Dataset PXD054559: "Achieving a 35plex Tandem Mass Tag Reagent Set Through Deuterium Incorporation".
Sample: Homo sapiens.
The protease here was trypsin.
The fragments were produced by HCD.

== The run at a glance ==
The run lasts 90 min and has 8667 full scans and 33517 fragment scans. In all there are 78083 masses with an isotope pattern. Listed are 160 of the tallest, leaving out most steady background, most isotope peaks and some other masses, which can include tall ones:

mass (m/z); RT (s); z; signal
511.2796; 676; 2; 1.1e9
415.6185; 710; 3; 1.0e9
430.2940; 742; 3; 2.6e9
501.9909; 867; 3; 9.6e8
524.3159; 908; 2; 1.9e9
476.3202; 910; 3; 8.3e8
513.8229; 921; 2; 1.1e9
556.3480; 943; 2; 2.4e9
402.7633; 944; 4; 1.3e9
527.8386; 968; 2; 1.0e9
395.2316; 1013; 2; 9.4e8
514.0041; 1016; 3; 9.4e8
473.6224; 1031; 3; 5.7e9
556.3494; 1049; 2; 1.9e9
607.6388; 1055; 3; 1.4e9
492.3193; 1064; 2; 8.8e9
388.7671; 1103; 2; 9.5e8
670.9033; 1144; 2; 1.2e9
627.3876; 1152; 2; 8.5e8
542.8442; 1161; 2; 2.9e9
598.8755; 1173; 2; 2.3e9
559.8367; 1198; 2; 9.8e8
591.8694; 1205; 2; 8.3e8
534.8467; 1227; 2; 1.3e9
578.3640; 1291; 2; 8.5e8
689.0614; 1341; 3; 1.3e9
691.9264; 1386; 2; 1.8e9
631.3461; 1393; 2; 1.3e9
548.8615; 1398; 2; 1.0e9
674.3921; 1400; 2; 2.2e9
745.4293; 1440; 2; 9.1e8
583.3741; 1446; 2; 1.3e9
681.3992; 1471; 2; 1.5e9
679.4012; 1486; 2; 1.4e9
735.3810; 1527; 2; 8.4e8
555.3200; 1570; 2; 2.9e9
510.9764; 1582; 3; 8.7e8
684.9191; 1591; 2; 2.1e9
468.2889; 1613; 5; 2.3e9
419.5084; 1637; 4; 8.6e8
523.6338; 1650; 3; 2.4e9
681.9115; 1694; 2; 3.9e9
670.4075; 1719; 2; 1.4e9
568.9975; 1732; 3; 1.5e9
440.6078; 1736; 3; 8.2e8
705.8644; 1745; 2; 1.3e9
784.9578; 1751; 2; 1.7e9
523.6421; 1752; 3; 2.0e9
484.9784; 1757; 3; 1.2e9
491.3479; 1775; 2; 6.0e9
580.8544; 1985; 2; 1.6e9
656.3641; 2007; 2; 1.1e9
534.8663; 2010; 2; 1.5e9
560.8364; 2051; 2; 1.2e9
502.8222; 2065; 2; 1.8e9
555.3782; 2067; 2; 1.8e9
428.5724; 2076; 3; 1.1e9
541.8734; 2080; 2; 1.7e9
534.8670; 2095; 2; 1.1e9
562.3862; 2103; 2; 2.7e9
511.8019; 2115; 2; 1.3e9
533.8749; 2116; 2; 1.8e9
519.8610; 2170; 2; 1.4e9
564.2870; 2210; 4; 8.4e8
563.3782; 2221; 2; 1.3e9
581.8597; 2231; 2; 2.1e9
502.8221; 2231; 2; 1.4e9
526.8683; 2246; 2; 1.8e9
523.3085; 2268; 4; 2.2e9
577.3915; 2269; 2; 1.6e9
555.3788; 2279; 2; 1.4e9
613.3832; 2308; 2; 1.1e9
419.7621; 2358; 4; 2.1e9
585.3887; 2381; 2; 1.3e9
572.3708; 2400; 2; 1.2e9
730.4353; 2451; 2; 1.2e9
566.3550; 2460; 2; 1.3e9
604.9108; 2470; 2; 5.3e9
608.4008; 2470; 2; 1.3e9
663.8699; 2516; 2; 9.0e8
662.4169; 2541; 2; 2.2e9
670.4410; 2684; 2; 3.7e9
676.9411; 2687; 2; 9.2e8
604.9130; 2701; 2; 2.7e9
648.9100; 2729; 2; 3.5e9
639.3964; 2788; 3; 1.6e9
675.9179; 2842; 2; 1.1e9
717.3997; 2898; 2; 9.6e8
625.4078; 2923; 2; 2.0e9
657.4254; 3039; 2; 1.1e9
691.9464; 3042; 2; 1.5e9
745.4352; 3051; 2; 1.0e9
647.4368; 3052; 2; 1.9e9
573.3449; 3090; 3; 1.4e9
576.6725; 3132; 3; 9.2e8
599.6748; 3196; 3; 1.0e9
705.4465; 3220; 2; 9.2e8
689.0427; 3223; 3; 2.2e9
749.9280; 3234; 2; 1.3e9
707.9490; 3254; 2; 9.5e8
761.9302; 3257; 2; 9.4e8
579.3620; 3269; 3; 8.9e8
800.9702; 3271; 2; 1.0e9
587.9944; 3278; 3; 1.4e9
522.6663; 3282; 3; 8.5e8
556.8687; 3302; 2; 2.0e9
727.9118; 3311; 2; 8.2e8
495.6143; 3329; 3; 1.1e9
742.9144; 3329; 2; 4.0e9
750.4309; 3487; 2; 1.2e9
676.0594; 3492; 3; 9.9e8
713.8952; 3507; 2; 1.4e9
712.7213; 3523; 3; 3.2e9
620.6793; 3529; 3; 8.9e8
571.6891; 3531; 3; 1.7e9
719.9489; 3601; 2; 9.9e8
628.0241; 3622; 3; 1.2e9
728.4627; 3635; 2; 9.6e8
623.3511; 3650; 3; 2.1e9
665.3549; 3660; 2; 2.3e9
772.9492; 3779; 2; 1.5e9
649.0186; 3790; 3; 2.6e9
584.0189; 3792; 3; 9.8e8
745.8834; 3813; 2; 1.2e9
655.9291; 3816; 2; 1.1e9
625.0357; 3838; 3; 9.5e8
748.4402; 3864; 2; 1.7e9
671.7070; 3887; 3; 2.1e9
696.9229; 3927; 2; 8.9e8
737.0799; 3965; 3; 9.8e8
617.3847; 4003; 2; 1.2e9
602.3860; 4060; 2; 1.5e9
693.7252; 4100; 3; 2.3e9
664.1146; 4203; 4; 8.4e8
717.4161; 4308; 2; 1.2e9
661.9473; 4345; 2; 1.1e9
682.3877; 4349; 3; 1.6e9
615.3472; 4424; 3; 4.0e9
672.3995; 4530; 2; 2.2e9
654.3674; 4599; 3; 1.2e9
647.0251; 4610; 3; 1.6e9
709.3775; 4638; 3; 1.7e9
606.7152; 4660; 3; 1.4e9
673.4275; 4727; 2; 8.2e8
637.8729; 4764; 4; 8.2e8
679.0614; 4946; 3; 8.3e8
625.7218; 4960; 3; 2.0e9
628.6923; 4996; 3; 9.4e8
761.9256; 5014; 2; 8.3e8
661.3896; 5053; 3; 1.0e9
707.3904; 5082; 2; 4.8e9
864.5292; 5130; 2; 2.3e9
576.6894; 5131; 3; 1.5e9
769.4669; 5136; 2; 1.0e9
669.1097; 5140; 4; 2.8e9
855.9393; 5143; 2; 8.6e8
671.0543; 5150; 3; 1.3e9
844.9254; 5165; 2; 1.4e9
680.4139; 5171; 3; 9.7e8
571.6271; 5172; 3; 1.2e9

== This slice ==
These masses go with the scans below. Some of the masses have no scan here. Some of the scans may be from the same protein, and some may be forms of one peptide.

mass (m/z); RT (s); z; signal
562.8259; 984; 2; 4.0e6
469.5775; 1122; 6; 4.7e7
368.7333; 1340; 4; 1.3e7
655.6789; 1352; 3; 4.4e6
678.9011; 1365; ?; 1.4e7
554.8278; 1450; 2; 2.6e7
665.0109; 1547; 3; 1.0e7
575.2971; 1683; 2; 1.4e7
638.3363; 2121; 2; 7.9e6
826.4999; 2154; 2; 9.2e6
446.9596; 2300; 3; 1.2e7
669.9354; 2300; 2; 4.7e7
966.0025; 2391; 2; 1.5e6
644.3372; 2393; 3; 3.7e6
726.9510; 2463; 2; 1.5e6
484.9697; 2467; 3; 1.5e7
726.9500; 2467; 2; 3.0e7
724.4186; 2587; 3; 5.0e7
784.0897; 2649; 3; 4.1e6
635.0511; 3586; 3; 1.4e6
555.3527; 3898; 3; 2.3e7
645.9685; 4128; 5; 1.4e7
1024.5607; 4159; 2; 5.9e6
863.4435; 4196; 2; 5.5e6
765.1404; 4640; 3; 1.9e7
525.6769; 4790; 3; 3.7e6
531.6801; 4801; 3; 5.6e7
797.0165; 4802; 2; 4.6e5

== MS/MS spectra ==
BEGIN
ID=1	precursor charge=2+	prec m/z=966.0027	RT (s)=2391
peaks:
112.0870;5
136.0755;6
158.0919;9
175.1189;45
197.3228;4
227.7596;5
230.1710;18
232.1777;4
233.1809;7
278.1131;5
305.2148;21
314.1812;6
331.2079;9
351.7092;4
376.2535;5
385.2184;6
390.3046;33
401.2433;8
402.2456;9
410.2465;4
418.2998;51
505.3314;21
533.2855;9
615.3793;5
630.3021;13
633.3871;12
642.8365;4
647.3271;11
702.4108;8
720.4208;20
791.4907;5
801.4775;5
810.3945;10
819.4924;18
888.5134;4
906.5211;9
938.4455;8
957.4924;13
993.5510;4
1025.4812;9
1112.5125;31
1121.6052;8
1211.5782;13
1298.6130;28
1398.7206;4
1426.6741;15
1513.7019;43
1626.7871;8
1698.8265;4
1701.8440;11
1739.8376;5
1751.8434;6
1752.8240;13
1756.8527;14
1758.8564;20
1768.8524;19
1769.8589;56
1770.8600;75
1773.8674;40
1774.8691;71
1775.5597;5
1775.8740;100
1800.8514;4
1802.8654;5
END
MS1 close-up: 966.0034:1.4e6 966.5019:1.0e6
Top candidate: [TMTpro]-LSQSVSSQYNMAGVR (99%)
Source protein: Methylosome subunit pICln (CLNS1A, P54105)
Matched peaks: 418.2998 [b1+], 175.1189 [y1+], 1513.7019 [y14+], 390.3046 [a1+], 1112.5125 [y10+], 1298.6130 [y12+], 505.3314 [b2+], 305.2148 [tag ion], 720.4208 [b4+], 819.4924 [b5+], 1426.6741 [y13+], 1211.5782 [y11+], 957.4924 [precursor-NH3++], 630.3021 [y6-NH3+], 633.3871 [b3+], 647.3271 [y6+], 810.3945 [y7+], 1025.4812 [y9+], 402.2456 [y4+], 331.2079 [y3+], 533.2855 [y5+], 158.0919 [y1-NH3+], 906.5211 [b6+], 1121.6052 [b8+], 702.4108 [b4-H2O+], 938.4455 [y8+], 385.2184 [y4-NH3+], 136.0755 [imm(Y)], 314.1812 [y3-NH3+], 791.4907 [a5+], 112.0870 [imm(R-NH3)], 615.3793 [b3-H2O+], 278.1131 [internal YN], 801.4775 [b5-H2O+], 993.5510 [b7+], 1398.7206 [b10+], 888.5134 [b6-H2O+]

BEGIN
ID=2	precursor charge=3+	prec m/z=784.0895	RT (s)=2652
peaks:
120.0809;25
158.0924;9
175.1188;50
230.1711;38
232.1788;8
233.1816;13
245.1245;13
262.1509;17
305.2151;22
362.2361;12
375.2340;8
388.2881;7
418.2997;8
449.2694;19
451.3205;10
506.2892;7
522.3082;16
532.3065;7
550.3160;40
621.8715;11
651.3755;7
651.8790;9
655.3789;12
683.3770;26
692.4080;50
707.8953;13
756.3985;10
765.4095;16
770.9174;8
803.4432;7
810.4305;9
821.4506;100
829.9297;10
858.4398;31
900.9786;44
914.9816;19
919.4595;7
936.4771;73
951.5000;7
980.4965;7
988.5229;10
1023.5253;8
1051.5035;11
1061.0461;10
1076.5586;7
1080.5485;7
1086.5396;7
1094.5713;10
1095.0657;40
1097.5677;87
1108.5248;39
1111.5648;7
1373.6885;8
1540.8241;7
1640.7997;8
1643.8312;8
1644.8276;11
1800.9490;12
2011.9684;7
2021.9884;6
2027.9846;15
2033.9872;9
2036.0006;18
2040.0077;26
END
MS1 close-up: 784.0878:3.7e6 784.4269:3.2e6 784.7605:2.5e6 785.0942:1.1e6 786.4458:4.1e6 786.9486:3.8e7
Top candidate: [TMTpro]-GSTPYK[TMTpro]GDDEGIFISR (99%)
Source protein: Protein scribble homolog (SCRIB, Q14160)
Matched peaks: 821.4506 [y7+], 936.4771 [y8+], 175.1188 [y1+], 692.4080 [y6+], 900.9786 [y13++], 550.3160 [b3+], 1108.5248 [y10+], 858.4398 [b11++], 120.0809 [imm(F)], 305.2151 [tag ion], 449.2694 [b2+], 914.9816 [b12++], 262.1509 [y2+], 522.3082 [y4+], 765.4095 [b9++], 707.8953 [b8++], 245.1245 [y2-NH3+], 1800.9490 [y13+], 362.2361 [b1+], 1051.5035 [y9+], 621.8715 [b6++], 756.3985 [b9-H2O++], 988.5229 [b13++], 829.9297 [b10++], 810.4305 [b5+], 158.0924 [y1-NH3+], 375.2340 [y3+], 770.9174 [y11++], 803.4432 [y7-H2O+], 532.3065 [b3-H2O+], 980.4965 [internal PYK[TMTpro]GDD], 919.4595 [y8-NH3+], 951.5000 [y14++], 1540.8241 [y11+]

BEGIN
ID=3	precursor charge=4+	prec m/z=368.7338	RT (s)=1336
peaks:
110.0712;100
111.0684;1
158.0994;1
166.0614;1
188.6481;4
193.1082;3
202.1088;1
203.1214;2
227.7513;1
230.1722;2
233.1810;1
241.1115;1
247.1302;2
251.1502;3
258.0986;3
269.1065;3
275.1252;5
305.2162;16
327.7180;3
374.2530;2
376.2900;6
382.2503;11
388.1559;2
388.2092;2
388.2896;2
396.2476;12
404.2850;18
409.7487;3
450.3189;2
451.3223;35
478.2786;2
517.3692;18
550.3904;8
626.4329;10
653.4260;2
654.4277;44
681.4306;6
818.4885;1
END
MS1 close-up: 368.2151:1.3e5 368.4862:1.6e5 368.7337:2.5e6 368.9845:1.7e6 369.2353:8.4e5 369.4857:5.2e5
Top candidate: [TMTpro]-VLHHMVK[TMTpro] (99%)
Source protein: Melanoma-associated antigen 3 (MAGEA3, P43357) (or a close relative)
Matched peaks: 110.0712 [imm(H)], 654.4277 [b3+], 451.3223 [y1+], 517.3692 [b2+], 404.2850 [b1+], 305.2162 [tag ion], 396.2476 [b4++], 626.4329 [a3+], 550.3904 [y2+], 376.2900 [a1+], 681.4306 [y3+], 275.1252 [internal HH], 327.7180 [b3++], 269.1065 [internal HM], 409.7487 [y4++], 251.1502 [internal LH], 388.2092 [internal LHH], 247.1302 [internal HH-CO], 478.2786 [y5++], 241.1115 [internal HM-CO], 818.4885 [y4+]

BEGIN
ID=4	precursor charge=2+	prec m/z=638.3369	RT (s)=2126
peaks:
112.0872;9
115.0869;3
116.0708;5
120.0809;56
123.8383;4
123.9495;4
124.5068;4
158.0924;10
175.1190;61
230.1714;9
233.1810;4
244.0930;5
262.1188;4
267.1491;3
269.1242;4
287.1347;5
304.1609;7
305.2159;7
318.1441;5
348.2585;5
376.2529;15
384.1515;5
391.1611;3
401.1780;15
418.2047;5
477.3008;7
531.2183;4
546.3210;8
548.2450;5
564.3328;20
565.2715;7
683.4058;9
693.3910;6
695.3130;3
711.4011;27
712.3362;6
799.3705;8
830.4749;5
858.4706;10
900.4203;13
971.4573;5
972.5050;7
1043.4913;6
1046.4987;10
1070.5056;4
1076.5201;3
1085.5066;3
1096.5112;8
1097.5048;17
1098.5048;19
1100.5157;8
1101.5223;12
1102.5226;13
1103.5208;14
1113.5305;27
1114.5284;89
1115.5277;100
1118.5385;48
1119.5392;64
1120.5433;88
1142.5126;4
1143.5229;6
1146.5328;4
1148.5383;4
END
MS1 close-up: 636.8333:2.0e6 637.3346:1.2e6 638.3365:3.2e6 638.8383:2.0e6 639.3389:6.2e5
Top candidate: [TMTpro]-ATSFFNER (99%)
Source protein: ATP-dependent RNA helicase DDX3X (DDX3X, O00571)
Matched peaks: 175.1190 [y1+], 120.0809 [imm(F)], 711.4011 [b4+], 564.3328 [b3+], 376.2529 [b1+], 401.1780 [y3-NH3+], 900.4203 [y7+], 858.4706 [b5+], 158.0924 [y1-NH3+], 112.0872 [imm(R-NH3)], 683.4058 [a4+], 799.3705 [y6+], 546.3210 [b3-H2O+], 565.2715 [y4+], 972.5050 [b6+], 304.1609 [y2+], 305.2159 [tag ion], 477.3008 [b2+], 693.3910 [b4-H2O+], 712.3362 [y5+], 418.2047 [y3+], 348.2585 [a1+], 287.1347 [y2-NH3+], 548.2450 [y4-NH3+], 830.4749 [a5+], 391.1611 [internal FNE], 695.3130 [y5-NH3+]

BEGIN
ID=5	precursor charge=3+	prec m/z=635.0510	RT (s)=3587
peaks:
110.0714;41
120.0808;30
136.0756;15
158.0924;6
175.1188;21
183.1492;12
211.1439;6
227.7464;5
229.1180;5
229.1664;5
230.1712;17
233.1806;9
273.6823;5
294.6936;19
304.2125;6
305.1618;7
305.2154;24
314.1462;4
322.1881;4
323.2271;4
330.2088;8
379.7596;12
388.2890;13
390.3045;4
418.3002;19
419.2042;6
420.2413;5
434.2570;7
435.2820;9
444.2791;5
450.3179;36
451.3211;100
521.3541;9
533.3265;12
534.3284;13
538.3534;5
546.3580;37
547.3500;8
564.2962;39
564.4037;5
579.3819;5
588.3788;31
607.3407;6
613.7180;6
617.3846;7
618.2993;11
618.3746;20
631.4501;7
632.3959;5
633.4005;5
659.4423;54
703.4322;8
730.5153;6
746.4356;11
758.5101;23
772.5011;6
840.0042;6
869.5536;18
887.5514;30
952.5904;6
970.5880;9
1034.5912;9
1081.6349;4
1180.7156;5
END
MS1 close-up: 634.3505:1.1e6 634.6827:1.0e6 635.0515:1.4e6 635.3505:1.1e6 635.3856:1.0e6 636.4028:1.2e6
Top candidate: [TMTpro]-LQIVEM[Oxidation]PLAHK[TMTpro] (99%)
Source protein: Serpin H1 (SERPINH1, P50454)
Matched peaks: 451.3211 [y1+], 659.4423 [b3+], 110.0714 [imm(H)], 546.3580 [b2+], 588.3788 [y2+], 887.5514 [b5+], 305.2154 [tag ion], 758.5101 [b4+], 418.3002 [b1+], 294.6936 [y2++], 869.5536 [y5+], 183.1492 [internal PL-CO], 1034.5912 [b6+], 970.5880 [b6-CH4SO+], 435.2820 [y5++], 330.2088 [y3++], 631.4501 [a3+], 772.5011 [y4+], 613.7180 [precursor-CH4SO+++], 952.5904 [y6-CH4SO+], 730.5153 [a4+], 211.1439 [internal PL], 229.1180 [internal VE], 390.3045 [a1+], 322.1881 [internal LAH], 1081.6349 [y7-CH4SO+]

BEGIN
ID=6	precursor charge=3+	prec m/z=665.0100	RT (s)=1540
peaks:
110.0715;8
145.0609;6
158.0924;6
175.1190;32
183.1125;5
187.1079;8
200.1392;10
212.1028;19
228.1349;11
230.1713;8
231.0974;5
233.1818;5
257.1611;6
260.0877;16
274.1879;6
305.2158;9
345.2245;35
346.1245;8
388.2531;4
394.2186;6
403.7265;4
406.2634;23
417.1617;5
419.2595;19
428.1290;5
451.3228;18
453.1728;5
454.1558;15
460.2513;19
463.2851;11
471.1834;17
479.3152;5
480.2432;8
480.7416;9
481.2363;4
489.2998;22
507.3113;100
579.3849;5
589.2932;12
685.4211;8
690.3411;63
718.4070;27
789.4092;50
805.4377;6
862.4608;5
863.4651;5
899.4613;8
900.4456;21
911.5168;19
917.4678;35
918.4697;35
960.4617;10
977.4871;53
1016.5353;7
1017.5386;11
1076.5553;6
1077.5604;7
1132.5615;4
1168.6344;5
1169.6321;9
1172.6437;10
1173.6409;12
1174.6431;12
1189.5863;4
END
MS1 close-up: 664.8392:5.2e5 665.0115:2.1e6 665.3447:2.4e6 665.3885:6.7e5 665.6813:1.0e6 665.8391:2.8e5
Top candidate: [TMTpro]-TTPNSGDVQVTEDAVR (99%)
Source protein: General transcription factor IIF subunit 1 (GTF2F1, P35269)
Matched peaks: 507.3113 [b2+], 690.3411 [y6+], 977.4871 [b7+], 789.4092 [y7+], 345.2245 [y3+], 918.4697 [y8+ isotope], 917.4678 [y8+], 175.1190 [y1+], 718.4070 [b4+], 406.2634 [b1+], 489.2998 [b2-H2O+], 900.4456 [y8-NH3+], 212.1028 [internal PN], 460.2513 [y4+], 471.1834 [internal PNSGD], 260.0877 [internal SGD], 589.2932 [y5+], 228.1349 [internal VQ], 200.1392 [internal VQ-CO], 960.4617 [b7-NH3+], 305.2158 [tag ion], 346.1245 [internal TED], 899.4613 [y8-H2O+], 1077.5604 [b8+ isotope], 1016.5353 [y9+], 274.1879 [y2+], 158.0924 [y1-NH3+], 1076.5553 [b8+], 257.1611 [y2-NH3+], 145.0609 [internal SG], 805.4377 [b5+], 479.3152 [a2+], 863.4651 [b6+ isotope], 862.4608 [b6+], 417.1617 [internal TEDA], 231.0974 [internal TE]

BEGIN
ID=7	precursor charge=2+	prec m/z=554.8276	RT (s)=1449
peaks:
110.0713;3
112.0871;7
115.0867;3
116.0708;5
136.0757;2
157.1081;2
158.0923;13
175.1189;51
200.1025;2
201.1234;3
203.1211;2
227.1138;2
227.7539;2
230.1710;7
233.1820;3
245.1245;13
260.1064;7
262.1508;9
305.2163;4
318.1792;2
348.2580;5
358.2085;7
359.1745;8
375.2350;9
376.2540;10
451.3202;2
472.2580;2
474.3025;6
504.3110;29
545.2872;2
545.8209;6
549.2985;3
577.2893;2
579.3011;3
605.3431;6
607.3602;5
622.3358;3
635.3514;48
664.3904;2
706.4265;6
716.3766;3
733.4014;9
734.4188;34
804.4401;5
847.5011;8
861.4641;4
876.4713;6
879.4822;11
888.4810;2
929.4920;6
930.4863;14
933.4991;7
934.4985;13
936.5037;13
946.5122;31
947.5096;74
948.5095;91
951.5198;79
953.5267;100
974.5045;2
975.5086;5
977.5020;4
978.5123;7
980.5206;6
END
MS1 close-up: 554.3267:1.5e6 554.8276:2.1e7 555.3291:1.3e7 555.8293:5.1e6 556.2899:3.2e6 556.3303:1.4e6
Top candidate: [TMTpro]-AQMVLSR (99%)
Source protein: Protein scribble homolog (SCRIB, Q14160)
Matched peaks: 175.1189 [y1+], 635.3514 [b3+], 734.4188 [b4+], 504.3110 [b2+], 245.1245 [y2-NH3+], 158.0923 [y1-NH3+], 376.2540 [b1+], 733.4014 [y6+], 262.1508 [y2+], 375.2350 [y3+], 359.1745 [internal QMV], 847.5011 [b5+], 112.0871 [imm(R-NH3)], 358.2085 [y3-NH3+], 605.3431 [y5+], 545.8209 [precursor-H2O++], 474.3025 [y4+], 706.4265 [a4+], 607.3602 [a3+], 348.2580 [a1+], 305.2163 [tag ion], 716.3766 [y6-NH3+], 157.1081 [y1-H2O+], 472.2580 [internal QMVL]

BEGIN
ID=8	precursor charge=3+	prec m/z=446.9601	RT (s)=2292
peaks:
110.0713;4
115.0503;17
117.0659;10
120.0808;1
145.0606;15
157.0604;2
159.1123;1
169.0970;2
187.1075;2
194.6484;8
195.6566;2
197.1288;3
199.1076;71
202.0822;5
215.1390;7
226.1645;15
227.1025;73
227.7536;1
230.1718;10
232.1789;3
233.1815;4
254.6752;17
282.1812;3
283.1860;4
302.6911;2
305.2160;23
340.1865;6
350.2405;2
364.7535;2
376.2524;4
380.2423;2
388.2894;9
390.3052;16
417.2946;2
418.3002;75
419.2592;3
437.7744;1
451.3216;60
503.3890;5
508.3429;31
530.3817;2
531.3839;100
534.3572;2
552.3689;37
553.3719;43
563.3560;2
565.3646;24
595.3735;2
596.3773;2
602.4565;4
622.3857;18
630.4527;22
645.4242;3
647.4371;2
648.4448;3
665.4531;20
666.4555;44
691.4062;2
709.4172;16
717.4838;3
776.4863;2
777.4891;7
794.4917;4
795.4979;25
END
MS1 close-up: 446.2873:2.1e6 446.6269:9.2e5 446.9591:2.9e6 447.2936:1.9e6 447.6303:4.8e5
Top candidate: [TMTpro]-ILVSGGGK[TMTpro] (99%)
Source protein: Alanine aminotransferase 2 (GPT2, Q8TD30)
Matched peaks: 531.3839 [b2+], 418.3002 [b1+], 451.3216 [y1+], 508.3429 [y2+], 565.3646 [y3+], 305.2160 [tag ion], 630.4527 [b3+], 622.3857 [y4+], 254.6752 [y2++], 115.0503 [internal GG], 390.3052 [a1+], 709.4172 [y5+], 145.0606 [internal SG], 226.1645 [y1++], 117.0659 [internal SG-CO], 503.3890 [a2+], 202.0822 [internal SGG], 602.4565 [a3+], 283.1860 [y3++], 717.4838 [b4+], 169.0970 [internal VS-H2O], 691.4062 [y5-H2O+], 187.1075 [internal VS], 159.1123 [internal VS-CO]

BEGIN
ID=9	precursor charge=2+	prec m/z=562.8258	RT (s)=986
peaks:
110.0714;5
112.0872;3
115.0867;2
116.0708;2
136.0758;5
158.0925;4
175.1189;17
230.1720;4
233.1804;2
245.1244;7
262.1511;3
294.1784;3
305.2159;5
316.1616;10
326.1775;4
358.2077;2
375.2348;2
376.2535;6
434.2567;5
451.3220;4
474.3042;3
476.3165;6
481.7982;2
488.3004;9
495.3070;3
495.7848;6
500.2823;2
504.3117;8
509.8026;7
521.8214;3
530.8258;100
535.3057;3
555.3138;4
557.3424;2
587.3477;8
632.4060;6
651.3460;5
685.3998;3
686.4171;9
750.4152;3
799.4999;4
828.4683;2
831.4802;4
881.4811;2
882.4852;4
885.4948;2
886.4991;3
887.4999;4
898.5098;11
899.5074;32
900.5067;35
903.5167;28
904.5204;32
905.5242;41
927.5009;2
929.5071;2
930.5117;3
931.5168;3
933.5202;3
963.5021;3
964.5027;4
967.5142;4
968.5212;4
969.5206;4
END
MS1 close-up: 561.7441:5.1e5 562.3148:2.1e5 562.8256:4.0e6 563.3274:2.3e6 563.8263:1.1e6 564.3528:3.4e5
Relative to scan 7, this peptide measures about 16.00 Da heavier. Recurring here: that scan's b1+, b2+, y1+, y2+, y3+ and y4+. Moved by the same mass: that scan's b3+ to 651.3460, b4+ to 750.4152.
Top candidate: [TMTpro]-AQM[Oxidation]VLSR (90%)
Source protein: Protein scribble homolog (SCRIB, Q14160)
Matched peaks: 530.8258 [precursor-CH4SO++], 175.1189 [y1+], 686.4171 [b4-CH4SO+], 504.3117 [b2+], 587.3477 [b3-CH4SO+], 245.1244 [y2-NH3+], 476.3165 [a2+], 376.2535 [b1+], 651.3460 [b3+], 305.2159 [tag ion], 799.4999 [b5-CH4SO+], 158.0925 [y1-NH3+], 750.4152 [b4+], 112.0872 [imm(R-NH3)], 474.3042 [y4+], 685.3998 [y6-CH4SO+], 262.1511 [y2+], 358.2077 [y3-NH3+], 557.3424 [y5-CH4SO+], 375.2348 [y3+]

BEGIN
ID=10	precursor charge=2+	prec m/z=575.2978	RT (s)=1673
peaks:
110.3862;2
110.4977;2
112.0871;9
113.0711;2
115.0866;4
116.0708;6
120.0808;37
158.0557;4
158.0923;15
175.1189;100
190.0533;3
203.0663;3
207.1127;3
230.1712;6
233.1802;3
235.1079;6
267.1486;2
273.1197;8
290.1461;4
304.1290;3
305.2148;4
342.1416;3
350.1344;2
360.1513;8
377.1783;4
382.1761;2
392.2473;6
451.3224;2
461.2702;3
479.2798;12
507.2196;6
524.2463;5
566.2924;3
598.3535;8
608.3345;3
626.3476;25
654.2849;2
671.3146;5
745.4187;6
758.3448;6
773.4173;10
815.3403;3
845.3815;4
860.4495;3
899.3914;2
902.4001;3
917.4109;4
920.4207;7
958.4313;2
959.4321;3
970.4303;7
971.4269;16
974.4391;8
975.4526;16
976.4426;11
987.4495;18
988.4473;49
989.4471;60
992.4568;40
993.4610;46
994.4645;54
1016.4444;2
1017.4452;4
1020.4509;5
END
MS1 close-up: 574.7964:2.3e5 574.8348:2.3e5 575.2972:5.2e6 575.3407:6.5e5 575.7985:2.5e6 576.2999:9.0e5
Top candidate: [TMTpro]-SSFFSDR (99%)
Source protein: ATP-dependent RNA helicase DDX3X (DDX3X, O00571)
Matched peaks: 175.1189 [y1+], 120.0808 [imm(F)], 626.3476 [b3+], 158.0923 [y1-NH3+], 479.2798 [b2+], 773.4173 [b4+], 112.0871 [imm(R-NH3)], 273.1197 [y2-NH3+], 598.3535 [a3+], 360.1513 [y3-NH3+], 392.2473 [b1+], 507.2196 [y4-NH3+], 758.3448 [y6+], 745.4187 [a4+], 524.2463 [y4+], 671.3146 [y5+], 377.1783 [y3+], 290.1461 [y2+], 305.2148 [tag ion], 860.4495 [b5+], 608.3345 [b3-H2O+], 566.2924 [precursor-H2O++], 461.2702 [b2-H2O+], 654.2849 [y5-NH3+], 382.1761 [internal SFF], 350.1344 [internal FSD]

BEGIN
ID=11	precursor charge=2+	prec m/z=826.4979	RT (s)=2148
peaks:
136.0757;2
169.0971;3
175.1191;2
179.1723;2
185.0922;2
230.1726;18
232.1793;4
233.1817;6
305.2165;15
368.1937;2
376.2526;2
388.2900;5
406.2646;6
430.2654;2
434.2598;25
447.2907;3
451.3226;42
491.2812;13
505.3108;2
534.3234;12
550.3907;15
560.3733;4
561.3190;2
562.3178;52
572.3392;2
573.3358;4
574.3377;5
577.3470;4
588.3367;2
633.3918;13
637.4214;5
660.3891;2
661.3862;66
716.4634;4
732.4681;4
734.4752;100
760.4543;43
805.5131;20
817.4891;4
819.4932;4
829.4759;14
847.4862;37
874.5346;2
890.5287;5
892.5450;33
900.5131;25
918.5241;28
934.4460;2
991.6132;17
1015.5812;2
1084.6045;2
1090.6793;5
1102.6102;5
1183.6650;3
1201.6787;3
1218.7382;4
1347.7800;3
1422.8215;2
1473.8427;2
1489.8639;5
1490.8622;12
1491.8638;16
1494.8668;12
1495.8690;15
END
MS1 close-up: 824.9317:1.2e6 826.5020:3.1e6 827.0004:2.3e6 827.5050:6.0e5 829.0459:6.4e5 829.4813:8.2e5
Top candidate: [TMTpro]-EGAVVSAPSVK[TMTpro] (99%)
Source protein: Protein scribble homolog (SCRIB, Q14160)
Matched peaks: 734.4752 [y4+], 661.3862 [b4+], 562.3178 [b3+], 760.4543 [b5+], 451.3226 [y1+], 847.4862 [b6+], 892.5450 [y6+], 918.5241 [b7+], 900.5131 [b7-H2O+], 434.2598 [b1+], 805.5131 [y5+], 991.6132 [y7+], 550.3907 [y2+], 305.2165 [tag ion], 829.4759 [b6-H2O+], 633.3918 [a4+], 491.2812 [b2+], 534.3234 [a3+], 406.2646 [a1+], 1102.6102 [b9+], 890.5287 [a7+], 637.4214 [y3+], 1090.6793 [y8+], 1218.7382 [y10+], 716.4634 [y4-H2O+], 819.4932 [a6+], 817.4891 [precursor-H2O++], 1201.6787 [b10+], 169.0971 [internal AP], 1183.6650 [b10-H2O+], 1084.6045 [b9-H2O+], 185.0922 [internal PS], 1015.5812 [b8+], 874.5346 [y6-H2O+]

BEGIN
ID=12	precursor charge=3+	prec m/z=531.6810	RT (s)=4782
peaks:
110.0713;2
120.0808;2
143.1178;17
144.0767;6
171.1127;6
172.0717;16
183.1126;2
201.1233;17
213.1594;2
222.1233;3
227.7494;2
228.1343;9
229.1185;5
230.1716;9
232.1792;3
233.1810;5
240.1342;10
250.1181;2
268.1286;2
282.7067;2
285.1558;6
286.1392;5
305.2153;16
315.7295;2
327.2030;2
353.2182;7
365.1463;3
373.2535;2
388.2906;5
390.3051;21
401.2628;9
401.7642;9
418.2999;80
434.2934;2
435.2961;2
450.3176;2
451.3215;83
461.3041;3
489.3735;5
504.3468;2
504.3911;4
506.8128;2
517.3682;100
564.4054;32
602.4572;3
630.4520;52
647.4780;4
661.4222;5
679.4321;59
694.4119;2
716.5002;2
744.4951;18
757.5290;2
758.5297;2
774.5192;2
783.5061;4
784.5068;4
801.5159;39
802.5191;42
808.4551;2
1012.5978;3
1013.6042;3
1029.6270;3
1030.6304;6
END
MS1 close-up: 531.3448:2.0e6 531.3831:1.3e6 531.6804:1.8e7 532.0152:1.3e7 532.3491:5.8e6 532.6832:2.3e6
Top candidate: [TMTpro]-IVLNGIDLK[TMTpro] (99%)
Source protein: UDP-N-acetylglucosamine--peptide N-acetylglucosaminyltransferase 110 kDa subunit (OGT, O15294)
Matched peaks: 517.3682 [b2+], 451.3215 [y1+], 418.2999 [b1+], 679.4321 [y3+], 630.4520 [b3+], 801.5159 [b5+], 564.4054 [y2+], 390.3051 [a1+], 744.4951 [b4+], 143.1178 [internal GI-CO], 201.1233 [internal ID-CO], 305.2153 [tag ion], 172.0717 [internal NG], 228.1343 [internal LN], 144.0767 [internal NG-CO], 285.1558 [internal LNG], 171.1127 [internal GI], 489.3735 [a2+], 661.4222 [y3-H2O+], 229.1185 [internal ID], 286.1392 [internal GID], 783.5061 [b5-H2O+], 1029.6270 [b7+], 602.4572 [a3+], 1013.6042 [b7-NH3+ isotope], 1012.5978 [b7-NH3+], 213.1594 [internal VL], 716.5002 [a4+], 282.7067 [y2++], 434.2934 [y1-NH3+], 327.2030 [internal VLN]

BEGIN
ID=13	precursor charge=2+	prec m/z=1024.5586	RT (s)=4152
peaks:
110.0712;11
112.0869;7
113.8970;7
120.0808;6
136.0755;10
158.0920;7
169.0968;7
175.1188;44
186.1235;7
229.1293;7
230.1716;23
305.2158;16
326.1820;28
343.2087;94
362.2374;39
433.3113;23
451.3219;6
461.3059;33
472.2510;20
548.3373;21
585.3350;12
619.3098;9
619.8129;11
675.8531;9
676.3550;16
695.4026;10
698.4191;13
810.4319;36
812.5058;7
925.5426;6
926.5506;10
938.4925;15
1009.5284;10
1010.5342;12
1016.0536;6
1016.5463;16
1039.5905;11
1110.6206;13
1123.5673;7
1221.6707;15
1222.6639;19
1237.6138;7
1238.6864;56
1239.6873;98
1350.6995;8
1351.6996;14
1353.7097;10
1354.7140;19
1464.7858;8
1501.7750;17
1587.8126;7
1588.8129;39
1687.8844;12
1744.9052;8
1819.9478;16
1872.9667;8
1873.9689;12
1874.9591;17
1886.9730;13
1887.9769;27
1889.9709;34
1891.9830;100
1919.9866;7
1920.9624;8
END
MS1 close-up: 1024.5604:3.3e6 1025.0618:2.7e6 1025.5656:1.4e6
Top candidate: [TMTpro]-GVSFDQANNLLIEPAR (99%)
Source protein: Protein scribble homolog (SCRIB, Q14160)
Matched peaks: 343.2087 [y3+], 1238.6864 [y11+], 175.1188 [y1+], 362.2374 [b1+], 810.4319 [b5+], 461.3059 [b2+], 326.1820 [y3-NH3+], 433.3113 [a2+], 548.3373 [b3+], 472.2510 [y4+], 305.2158 [tag ion], 938.4925 [b6+], 1110.6206 [y10+], 698.4191 [y6+], 1010.5342 [b7+ isotope], 585.3350 [y5+], 1687.8844 [b13-H2O+], 1039.5905 [y9+], 1353.7097 [y12+], 1009.5284 [b7+], 695.4026 [b4+], 1350.6995 [b10+], 1237.6138 [b9+], 229.1293 [y2-NH3+], 1123.5673 [b8+], 169.0968 [internal PA], 1587.8126 [y14+], 112.0869 [imm(R-NH3)], 158.0920 [y1-NH3+], 120.0808 [imm(F)], 1016.0536 [precursor-NH3++], 925.5426 [y8+]

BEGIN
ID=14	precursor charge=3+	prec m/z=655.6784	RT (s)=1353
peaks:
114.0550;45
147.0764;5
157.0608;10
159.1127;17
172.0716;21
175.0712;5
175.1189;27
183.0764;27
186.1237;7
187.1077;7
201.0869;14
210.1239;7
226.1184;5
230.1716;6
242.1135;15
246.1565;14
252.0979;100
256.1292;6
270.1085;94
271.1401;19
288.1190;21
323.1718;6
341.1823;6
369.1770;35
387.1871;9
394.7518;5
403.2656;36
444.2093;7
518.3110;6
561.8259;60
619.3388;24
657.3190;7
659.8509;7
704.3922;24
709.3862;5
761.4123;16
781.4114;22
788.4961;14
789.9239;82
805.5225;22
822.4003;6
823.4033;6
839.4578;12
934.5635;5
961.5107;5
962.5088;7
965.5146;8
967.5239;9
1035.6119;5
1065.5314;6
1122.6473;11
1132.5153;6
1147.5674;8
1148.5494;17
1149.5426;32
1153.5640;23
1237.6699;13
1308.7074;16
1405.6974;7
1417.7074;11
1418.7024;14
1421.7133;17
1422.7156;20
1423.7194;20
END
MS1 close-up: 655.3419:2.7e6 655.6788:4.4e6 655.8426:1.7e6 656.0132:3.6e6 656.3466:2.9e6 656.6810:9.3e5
Top candidate: [Acetyl]-ASSVGNVADSTEPTK[TMTpro]R (99%)
Source protein: UDP-N-acetylglucosamine--peptide N-acetylglucosaminyltransferase 110 kDa subunit (OGT, O15294)
Matched peaks: 270.1085 [b3-H2O+], 789.9239 [y12++], 561.8259 [y7++], 114.0550 [b1+], 403.2656 [y4++], 369.1770 [b4-H2O+], 175.1189 [y1+], 183.0764 [b2-H2O+], 619.3388 [y8++], 704.3922 [y10++], 781.4114 [y12-NH3++], 805.5225 [y4+], 172.0716 [internal GN], 288.1190 [b3+], 271.1401 [internal VGN], 159.1127 [internal SV-CO], 761.4123 [y11++], 1308.7074 [y9+], 788.4961 [y4-NH3+], 201.0869 [b2+], 1237.6699 [y8+], 839.4578 [y13++], 1122.6473 [y7+], 157.0608 [internal SS-H2O], 387.1871 [b4+], 187.1077 [internal SV], 657.3190 [b7+], 444.2093 [b5+], 518.3110 [y6++], 175.0712 [internal SS], 147.0764 [internal SS-CO], 394.7518 [y4-NH3++], 934.5635 [y5+], 1035.6119 [y6+]

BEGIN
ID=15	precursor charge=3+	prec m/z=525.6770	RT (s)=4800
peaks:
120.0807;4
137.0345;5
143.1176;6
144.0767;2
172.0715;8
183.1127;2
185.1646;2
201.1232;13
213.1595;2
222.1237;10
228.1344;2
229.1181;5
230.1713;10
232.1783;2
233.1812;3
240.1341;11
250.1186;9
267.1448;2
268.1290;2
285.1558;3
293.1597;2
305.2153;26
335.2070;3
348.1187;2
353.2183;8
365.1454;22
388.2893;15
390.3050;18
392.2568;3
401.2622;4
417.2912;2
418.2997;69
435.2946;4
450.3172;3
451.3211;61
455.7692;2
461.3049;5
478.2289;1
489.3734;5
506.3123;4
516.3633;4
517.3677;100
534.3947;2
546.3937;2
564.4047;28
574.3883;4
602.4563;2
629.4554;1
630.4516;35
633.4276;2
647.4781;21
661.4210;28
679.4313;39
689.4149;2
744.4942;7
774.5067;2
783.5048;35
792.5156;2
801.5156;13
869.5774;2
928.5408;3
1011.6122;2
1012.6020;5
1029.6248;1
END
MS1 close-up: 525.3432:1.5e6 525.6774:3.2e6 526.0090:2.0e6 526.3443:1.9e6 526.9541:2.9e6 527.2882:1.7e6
Against scan 12, this peptide measures about 18.01 Da lighter. Recurring here: that scan's b1+, b2+, b3+, b4+, b5+, y1+ and y2+. Moved by the same mass: that scan's b7+ to 1011.6122, y3+ to 661.4210.
Top candidate: [TMTpro]-IVLNGID[Dehydrated]LK[TMTpro] (70%)
Source protein: UDP-N-acetylglucosamine--peptide N-acetylglucosaminyltransferase 110 kDa subunit (OGT, O15294), if the peptide is right
Matched peaks: 517.3677 [b2+], 418.2997 [b1+], 451.3211 [y1+], 630.4516 [b3+], 783.5048 [b5-H2O+], 564.4047 [y2+], 661.4210 [y3+], 305.2153 [tag ion], 390.3050 [a1+], 801.5156 [b5+], 172.0715 [internal NG], 744.4942 [b4+], 489.3734 [a2+], 928.5408 [y6-NH3+], 285.1558 [internal LNG], 228.1344 [internal LN], 602.4563 [a3+], 185.1646 [internal VL-CO], 546.3937 [y2-H2O+], 774.5067 [y4+], 144.0767 [internal NG-CO], 213.1595 [internal VL], 268.1290 [internal GID[Dehydrated]], 1011.6122 [b7+]

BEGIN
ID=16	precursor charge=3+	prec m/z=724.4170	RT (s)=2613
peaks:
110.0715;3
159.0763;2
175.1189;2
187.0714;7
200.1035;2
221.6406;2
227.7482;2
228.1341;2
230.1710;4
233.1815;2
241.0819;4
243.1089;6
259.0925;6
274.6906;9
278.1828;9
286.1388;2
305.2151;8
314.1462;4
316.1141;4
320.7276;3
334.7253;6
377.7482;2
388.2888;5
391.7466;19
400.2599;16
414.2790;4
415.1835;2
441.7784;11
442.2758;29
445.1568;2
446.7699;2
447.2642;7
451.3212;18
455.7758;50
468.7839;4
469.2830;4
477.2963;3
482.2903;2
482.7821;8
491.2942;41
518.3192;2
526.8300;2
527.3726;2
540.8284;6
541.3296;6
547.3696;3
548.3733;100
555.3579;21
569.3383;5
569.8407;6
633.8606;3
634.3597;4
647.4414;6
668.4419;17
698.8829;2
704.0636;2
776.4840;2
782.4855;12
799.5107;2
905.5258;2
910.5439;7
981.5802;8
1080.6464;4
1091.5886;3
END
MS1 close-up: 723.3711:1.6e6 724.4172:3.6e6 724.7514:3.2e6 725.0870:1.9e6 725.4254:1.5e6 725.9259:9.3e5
Top candidate: [TMTpro]-HLLNQAVGEEEVPK[TMTpro] (99%)
Source protein: Nuclear speckle splicing regulatory protein 1 (NSRP1, Q9H0G5)
Matched peaks: 548.3733 [y2+], 455.7758 [b5++], 491.2942 [b6++], 442.2758 [b1+], 555.3579 [b2+], 391.7466 [b4++], 451.3212 [y1+], 668.4419 [b3+], 782.4855 [b4+], 278.1828 [b2++], 274.6906 [y2++], 981.5802 [b6+], 482.7821 [b6-NH3++], 305.2151 [tag ion], 187.0714 [internal GE], 910.5439 [b5+], 447.2642 [b5-NH3++], 259.0925 [internal EE], 243.1089 [internal NQ], 541.3296 [b7++ isotope], 647.4414 [y3+], 540.8284 [b7++], 334.7253 [b3++], 569.8407 [b8++ isotope], 569.3383 [b8++], 316.1141 [internal GEE], 314.1462 [internal NQA], 634.3597 [b9++ isotope], 241.0819 [internal EE-H2O], 1080.6464 [b7+], 414.2790 [a1+], 633.8606 [b9++], 1091.5886 [y7+], 110.0715 [imm(H)], 776.4840 [y4+], 482.2903 [b6-H2O++], 905.5258 [y5+], 159.0763 [internal GE-CO], 446.7699 [b5-H2O++], 445.1568 [internal GEEE], 221.6406 [b1++], 228.1341 [internal LN], 200.1035 [internal QA], 415.1835 [internal VGEE], 286.1388 [internal VGE]

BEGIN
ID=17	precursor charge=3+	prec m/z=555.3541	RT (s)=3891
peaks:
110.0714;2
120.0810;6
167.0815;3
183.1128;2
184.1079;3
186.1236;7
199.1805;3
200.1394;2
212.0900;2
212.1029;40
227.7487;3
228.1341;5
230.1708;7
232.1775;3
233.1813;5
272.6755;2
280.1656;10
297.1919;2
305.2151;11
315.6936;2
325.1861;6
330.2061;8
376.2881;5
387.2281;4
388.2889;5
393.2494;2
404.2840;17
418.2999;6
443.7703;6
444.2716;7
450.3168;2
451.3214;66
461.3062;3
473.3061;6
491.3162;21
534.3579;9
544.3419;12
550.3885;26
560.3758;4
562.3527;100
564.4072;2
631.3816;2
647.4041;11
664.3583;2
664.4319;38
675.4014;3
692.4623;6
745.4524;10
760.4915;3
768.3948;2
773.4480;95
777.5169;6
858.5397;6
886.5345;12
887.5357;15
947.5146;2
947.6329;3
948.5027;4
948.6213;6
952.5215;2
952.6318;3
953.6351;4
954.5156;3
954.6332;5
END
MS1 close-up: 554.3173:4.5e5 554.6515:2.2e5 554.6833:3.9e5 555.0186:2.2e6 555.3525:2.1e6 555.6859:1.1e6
Top candidate: [TMTpro]-VSAPNLLNVK[TMTpro] at M+1 (99%)
Source protein: Ribosome quality control complex subunit NEMF (NEMF, O60524)
Matched peaks: 562.3527 [b3+], 773.4480 [b5+], 451.3214 [y1+], 212.1029 [internal PN], 664.4319 [y3+], 550.3885 [y2+], 491.3162 [b2+], 404.2840 [b1+], 887.5357 [b6+ isotope], 544.3419 [b3-H2O+], 886.5345 [b6+], 647.4041 [y3-NH3+], 305.2151 [tag ion], 745.4524 [a5+], 534.3579 [a3+], 777.5169 [y4+], 473.3061 [b2-H2O+], 325.1861 [internal PNL], 858.5397 [a6+], 376.2881 [a1+], 228.1341 [internal NL], 760.4915 [y4-NH3+], 184.1079 [internal PN-CO], 200.1394 [internal NL-CO]

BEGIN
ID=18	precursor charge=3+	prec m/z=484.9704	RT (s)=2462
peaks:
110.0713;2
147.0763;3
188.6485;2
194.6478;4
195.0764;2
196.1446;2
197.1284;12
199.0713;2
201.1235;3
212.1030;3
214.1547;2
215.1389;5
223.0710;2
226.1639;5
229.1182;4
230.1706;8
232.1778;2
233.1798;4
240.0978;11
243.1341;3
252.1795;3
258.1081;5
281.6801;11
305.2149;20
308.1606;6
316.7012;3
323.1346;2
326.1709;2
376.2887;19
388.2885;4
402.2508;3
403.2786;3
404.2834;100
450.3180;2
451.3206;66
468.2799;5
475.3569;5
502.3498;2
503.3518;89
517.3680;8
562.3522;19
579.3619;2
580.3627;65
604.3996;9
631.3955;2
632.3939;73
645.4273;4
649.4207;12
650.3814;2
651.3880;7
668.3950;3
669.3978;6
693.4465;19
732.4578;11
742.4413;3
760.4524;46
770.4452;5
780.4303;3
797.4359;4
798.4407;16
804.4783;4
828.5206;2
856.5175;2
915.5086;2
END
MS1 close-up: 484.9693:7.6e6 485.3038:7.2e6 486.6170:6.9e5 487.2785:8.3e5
Top candidate: [TMTpro]-VVEQLEK[TMTpro] (98%)
Source protein: Dipeptidyl peptidase 3 (DPP3, Q9NY33)
Matched peaks: 404.2834 [b1+], 503.3518 [b2+], 632.3939 [b3+], 451.3206 [y1+], 580.3627 [y2+], 760.4524 [b4+], 305.2149 [tag ion], 376.2887 [a1+], 693.4465 [y3+], 562.3522 [y2-H2O+], 732.4578 [a4+], 240.0978 [internal EQ-H2O], 281.6801 [y2-H2O++], 604.3996 [a3+], 475.3569 [a2+], 226.1639 [y1++], 258.1081 [internal EQ], 215.1389 [internal LE-CO], 229.1182 [internal VE], 804.4783 [y4-NH3+], 201.1235 [internal VE-CO], 742.4413 [b4-H2O+], 402.2508 [y4-H2O++], 243.1341 [internal LE], 856.5175 [b5-NH3+]

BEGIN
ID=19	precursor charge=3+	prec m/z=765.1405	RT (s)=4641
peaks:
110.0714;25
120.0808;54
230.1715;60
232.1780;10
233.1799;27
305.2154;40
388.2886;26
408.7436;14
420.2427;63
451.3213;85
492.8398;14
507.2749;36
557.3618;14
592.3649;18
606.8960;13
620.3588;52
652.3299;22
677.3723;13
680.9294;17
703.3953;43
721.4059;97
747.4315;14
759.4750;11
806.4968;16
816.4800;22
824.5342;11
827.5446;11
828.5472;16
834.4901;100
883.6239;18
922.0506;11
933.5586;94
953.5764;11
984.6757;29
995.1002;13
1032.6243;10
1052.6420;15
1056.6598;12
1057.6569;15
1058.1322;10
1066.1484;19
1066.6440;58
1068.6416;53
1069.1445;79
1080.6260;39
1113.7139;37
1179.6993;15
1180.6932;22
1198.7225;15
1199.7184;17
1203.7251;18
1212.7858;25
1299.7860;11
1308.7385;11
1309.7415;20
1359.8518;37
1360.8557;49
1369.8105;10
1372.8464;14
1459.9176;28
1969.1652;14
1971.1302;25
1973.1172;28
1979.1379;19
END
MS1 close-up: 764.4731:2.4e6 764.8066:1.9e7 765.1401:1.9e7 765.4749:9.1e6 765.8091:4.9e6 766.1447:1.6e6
Top candidate: [TMTpro]-DSLTLVFVETK[TMTpro]K[TMTpro] at M+1 (99%)
Source protein: ATP-dependent RNA helicase DDX3X (DDX3X, O00571) (or a close relative)
Matched peaks: 834.4901 [b5+], 721.4059 [b4+], 933.5586 [b6+], 451.3213 [y1+], 420.2427 [b1+], 120.0808 [imm(F)], 620.3588 [b3+], 1360.8557 [y6+ isotope], 703.3953 [b4-H2O+], 305.2154 [tag ion], 1080.6260 [b7+], 1113.7139 [y4+], 1359.8518 [y6+], 507.2749 [b2+], 984.6757 [y3+], 1212.7858 [y5+], 816.4800 [b5-H2O+], 1180.6932 [b8+ isotope], 1309.7415 [b9+ isotope], 592.3649 [a3+], 883.6239 [y2+], 806.4968 [a5+], 1179.6993 [b8+], 492.8398 [y3++], 557.3618 [y4++], 606.8960 [y5++], 1308.7385 [b9+]

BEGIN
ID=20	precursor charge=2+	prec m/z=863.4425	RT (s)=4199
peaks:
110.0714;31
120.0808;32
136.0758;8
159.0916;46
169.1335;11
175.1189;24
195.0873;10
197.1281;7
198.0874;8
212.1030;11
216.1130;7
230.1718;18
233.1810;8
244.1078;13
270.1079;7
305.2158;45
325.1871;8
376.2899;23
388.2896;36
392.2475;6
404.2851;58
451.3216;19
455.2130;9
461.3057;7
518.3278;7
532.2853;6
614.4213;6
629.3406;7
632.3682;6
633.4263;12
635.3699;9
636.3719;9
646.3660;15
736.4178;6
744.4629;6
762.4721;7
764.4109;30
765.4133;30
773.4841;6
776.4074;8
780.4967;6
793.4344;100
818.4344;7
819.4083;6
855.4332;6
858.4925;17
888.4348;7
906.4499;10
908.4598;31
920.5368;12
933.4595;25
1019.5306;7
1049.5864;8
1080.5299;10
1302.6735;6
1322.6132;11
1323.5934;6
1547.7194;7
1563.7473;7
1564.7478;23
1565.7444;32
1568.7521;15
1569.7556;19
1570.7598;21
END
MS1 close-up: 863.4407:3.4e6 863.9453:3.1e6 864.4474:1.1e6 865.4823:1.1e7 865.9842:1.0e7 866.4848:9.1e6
Top candidate: [TMTpro]-VNNADDFPNLFR (90%)
Source protein: Acetyl-CoA carboxylase 1 (ACACA, Q13085)
Matched peaks: 793.4344 [y6+], 404.2851 [b1+], 305.2158 [tag ion], 120.0808 [imm(F)], 908.4598 [y7+], 933.4595 [b6+], 175.1189 [y1+], 376.2899 [a1+], 646.3660 [y5+], 1322.6132 [y11+], 1080.5299 [b7+], 776.4074 [y6-NH3+], 325.1871 [internal PNL], 629.3406 [y5-NH3+], 818.4344 [b5+], 518.3278 [b2+], 532.2853 [y4-NH3+], 632.3682 [b3+]

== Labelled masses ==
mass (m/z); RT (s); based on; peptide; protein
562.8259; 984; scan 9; [TMTpro]-AQM[Oxidation]VLSR; SCRIB
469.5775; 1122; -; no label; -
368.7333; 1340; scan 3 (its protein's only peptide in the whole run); [TMTpro]-VLHHMVK[TMTpro]; MAGEA3 (or a close relative) (rests on one peptide)
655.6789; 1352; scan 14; [Acetyl]-ASSVGNVADSTEPTK[TMTpro]R; OGT
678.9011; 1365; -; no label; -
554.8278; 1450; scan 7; [TMTpro]-AQMVLSR; SCRIB
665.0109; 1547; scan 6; [TMTpro]-TTPNSGDVQVTEDAVR; GTF2F1
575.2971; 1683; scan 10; [TMTpro]-SSFFSDR; DDX3X
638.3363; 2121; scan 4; [TMTpro]-ATSFFNER; DDX3X
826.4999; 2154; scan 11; [TMTpro]-EGAVVSAPSVK[TMTpro]; SCRIB
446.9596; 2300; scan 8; [TMTpro]-ILVSGGGK[TMTpro]; GPT2
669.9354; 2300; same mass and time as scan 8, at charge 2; [TMTpro]-ILVSGGGK[TMTpro]; GPT2
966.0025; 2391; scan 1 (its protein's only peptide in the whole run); [TMTpro]-LSQSVSSQYNMAGVR; CLNS1A (rests on one peptide)
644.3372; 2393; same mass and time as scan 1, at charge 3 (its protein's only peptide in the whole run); [TMTpro]-LSQSVSSQYNMAGVR; CLNS1A (rests on one peptide)
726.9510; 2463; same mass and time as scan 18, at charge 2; [TMTpro]-VVEQLEK[TMTpro]; DPP3
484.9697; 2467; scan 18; [TMTpro]-VVEQLEK[TMTpro]; DPP3
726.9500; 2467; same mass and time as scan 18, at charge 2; [TMTpro]-VVEQLEK[TMTpro]; DPP3
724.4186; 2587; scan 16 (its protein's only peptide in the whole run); [TMTpro]-HLLNQAVGEEEVPK[TMTpro]; NSRP1 (rests on one peptide)
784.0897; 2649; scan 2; [TMTpro]-GSTPYK[TMTpro]GDDEGIFISR; SCRIB
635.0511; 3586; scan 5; [TMTpro]-LQIVEM[Oxidation]PLAHK[TMTpro]; SERPINH1
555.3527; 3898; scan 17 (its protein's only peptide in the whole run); [TMTpro]-VSAPNLLNVK[TMTpro] at M+1; NEMF (rests on one peptide)
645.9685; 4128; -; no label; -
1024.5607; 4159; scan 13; [TMTpro]-GVSFDQANNLLIEPAR; SCRIB
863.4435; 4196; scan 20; [TMTpro]-VNNADDFPNLFR; ACACA
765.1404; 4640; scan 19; [TMTpro]-DSLTLVFVETK[TMTpro]K[TMTpro] at M+1; DDX3X (or a close relative)
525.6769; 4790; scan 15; [TMTpro]-IVLNGID[Dehydrated]LK[TMTpro] (uncertain); OGT, if the peptide is right
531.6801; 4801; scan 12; [TMTpro]-IVLNGIDLK[TMTpro]; OGT
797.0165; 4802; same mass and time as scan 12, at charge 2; [TMTpro]-IVLNGIDLK[TMTpro]; OGT

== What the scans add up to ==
- Scans 2, 7, 9, 11 and 13: 4 peptides of Protein scribble homolog (SCRIB, Q14160). These scans cover residues 695-721, 747-762 and 1516-1522 of its 1655 residues.
- Scans 4, 10 and 19: 3 peptides of ATP-dependent RNA helicase DDX3X (DDX3X, O00571). These scans cover residues 82-88, 441-452 and 541-548 of its 662 residues. 1 of the peptides could also come from a close relative.
- Scans 12 and 14: 2 peptides of UDP-N-acetylglucosamine--peptide N-acetylglucosaminyltransferase 110 kDa subunit (OGT, O15294). These scans cover residues 2-17 and 734-742 of its 1046 residues. Scan 15 may belong here too.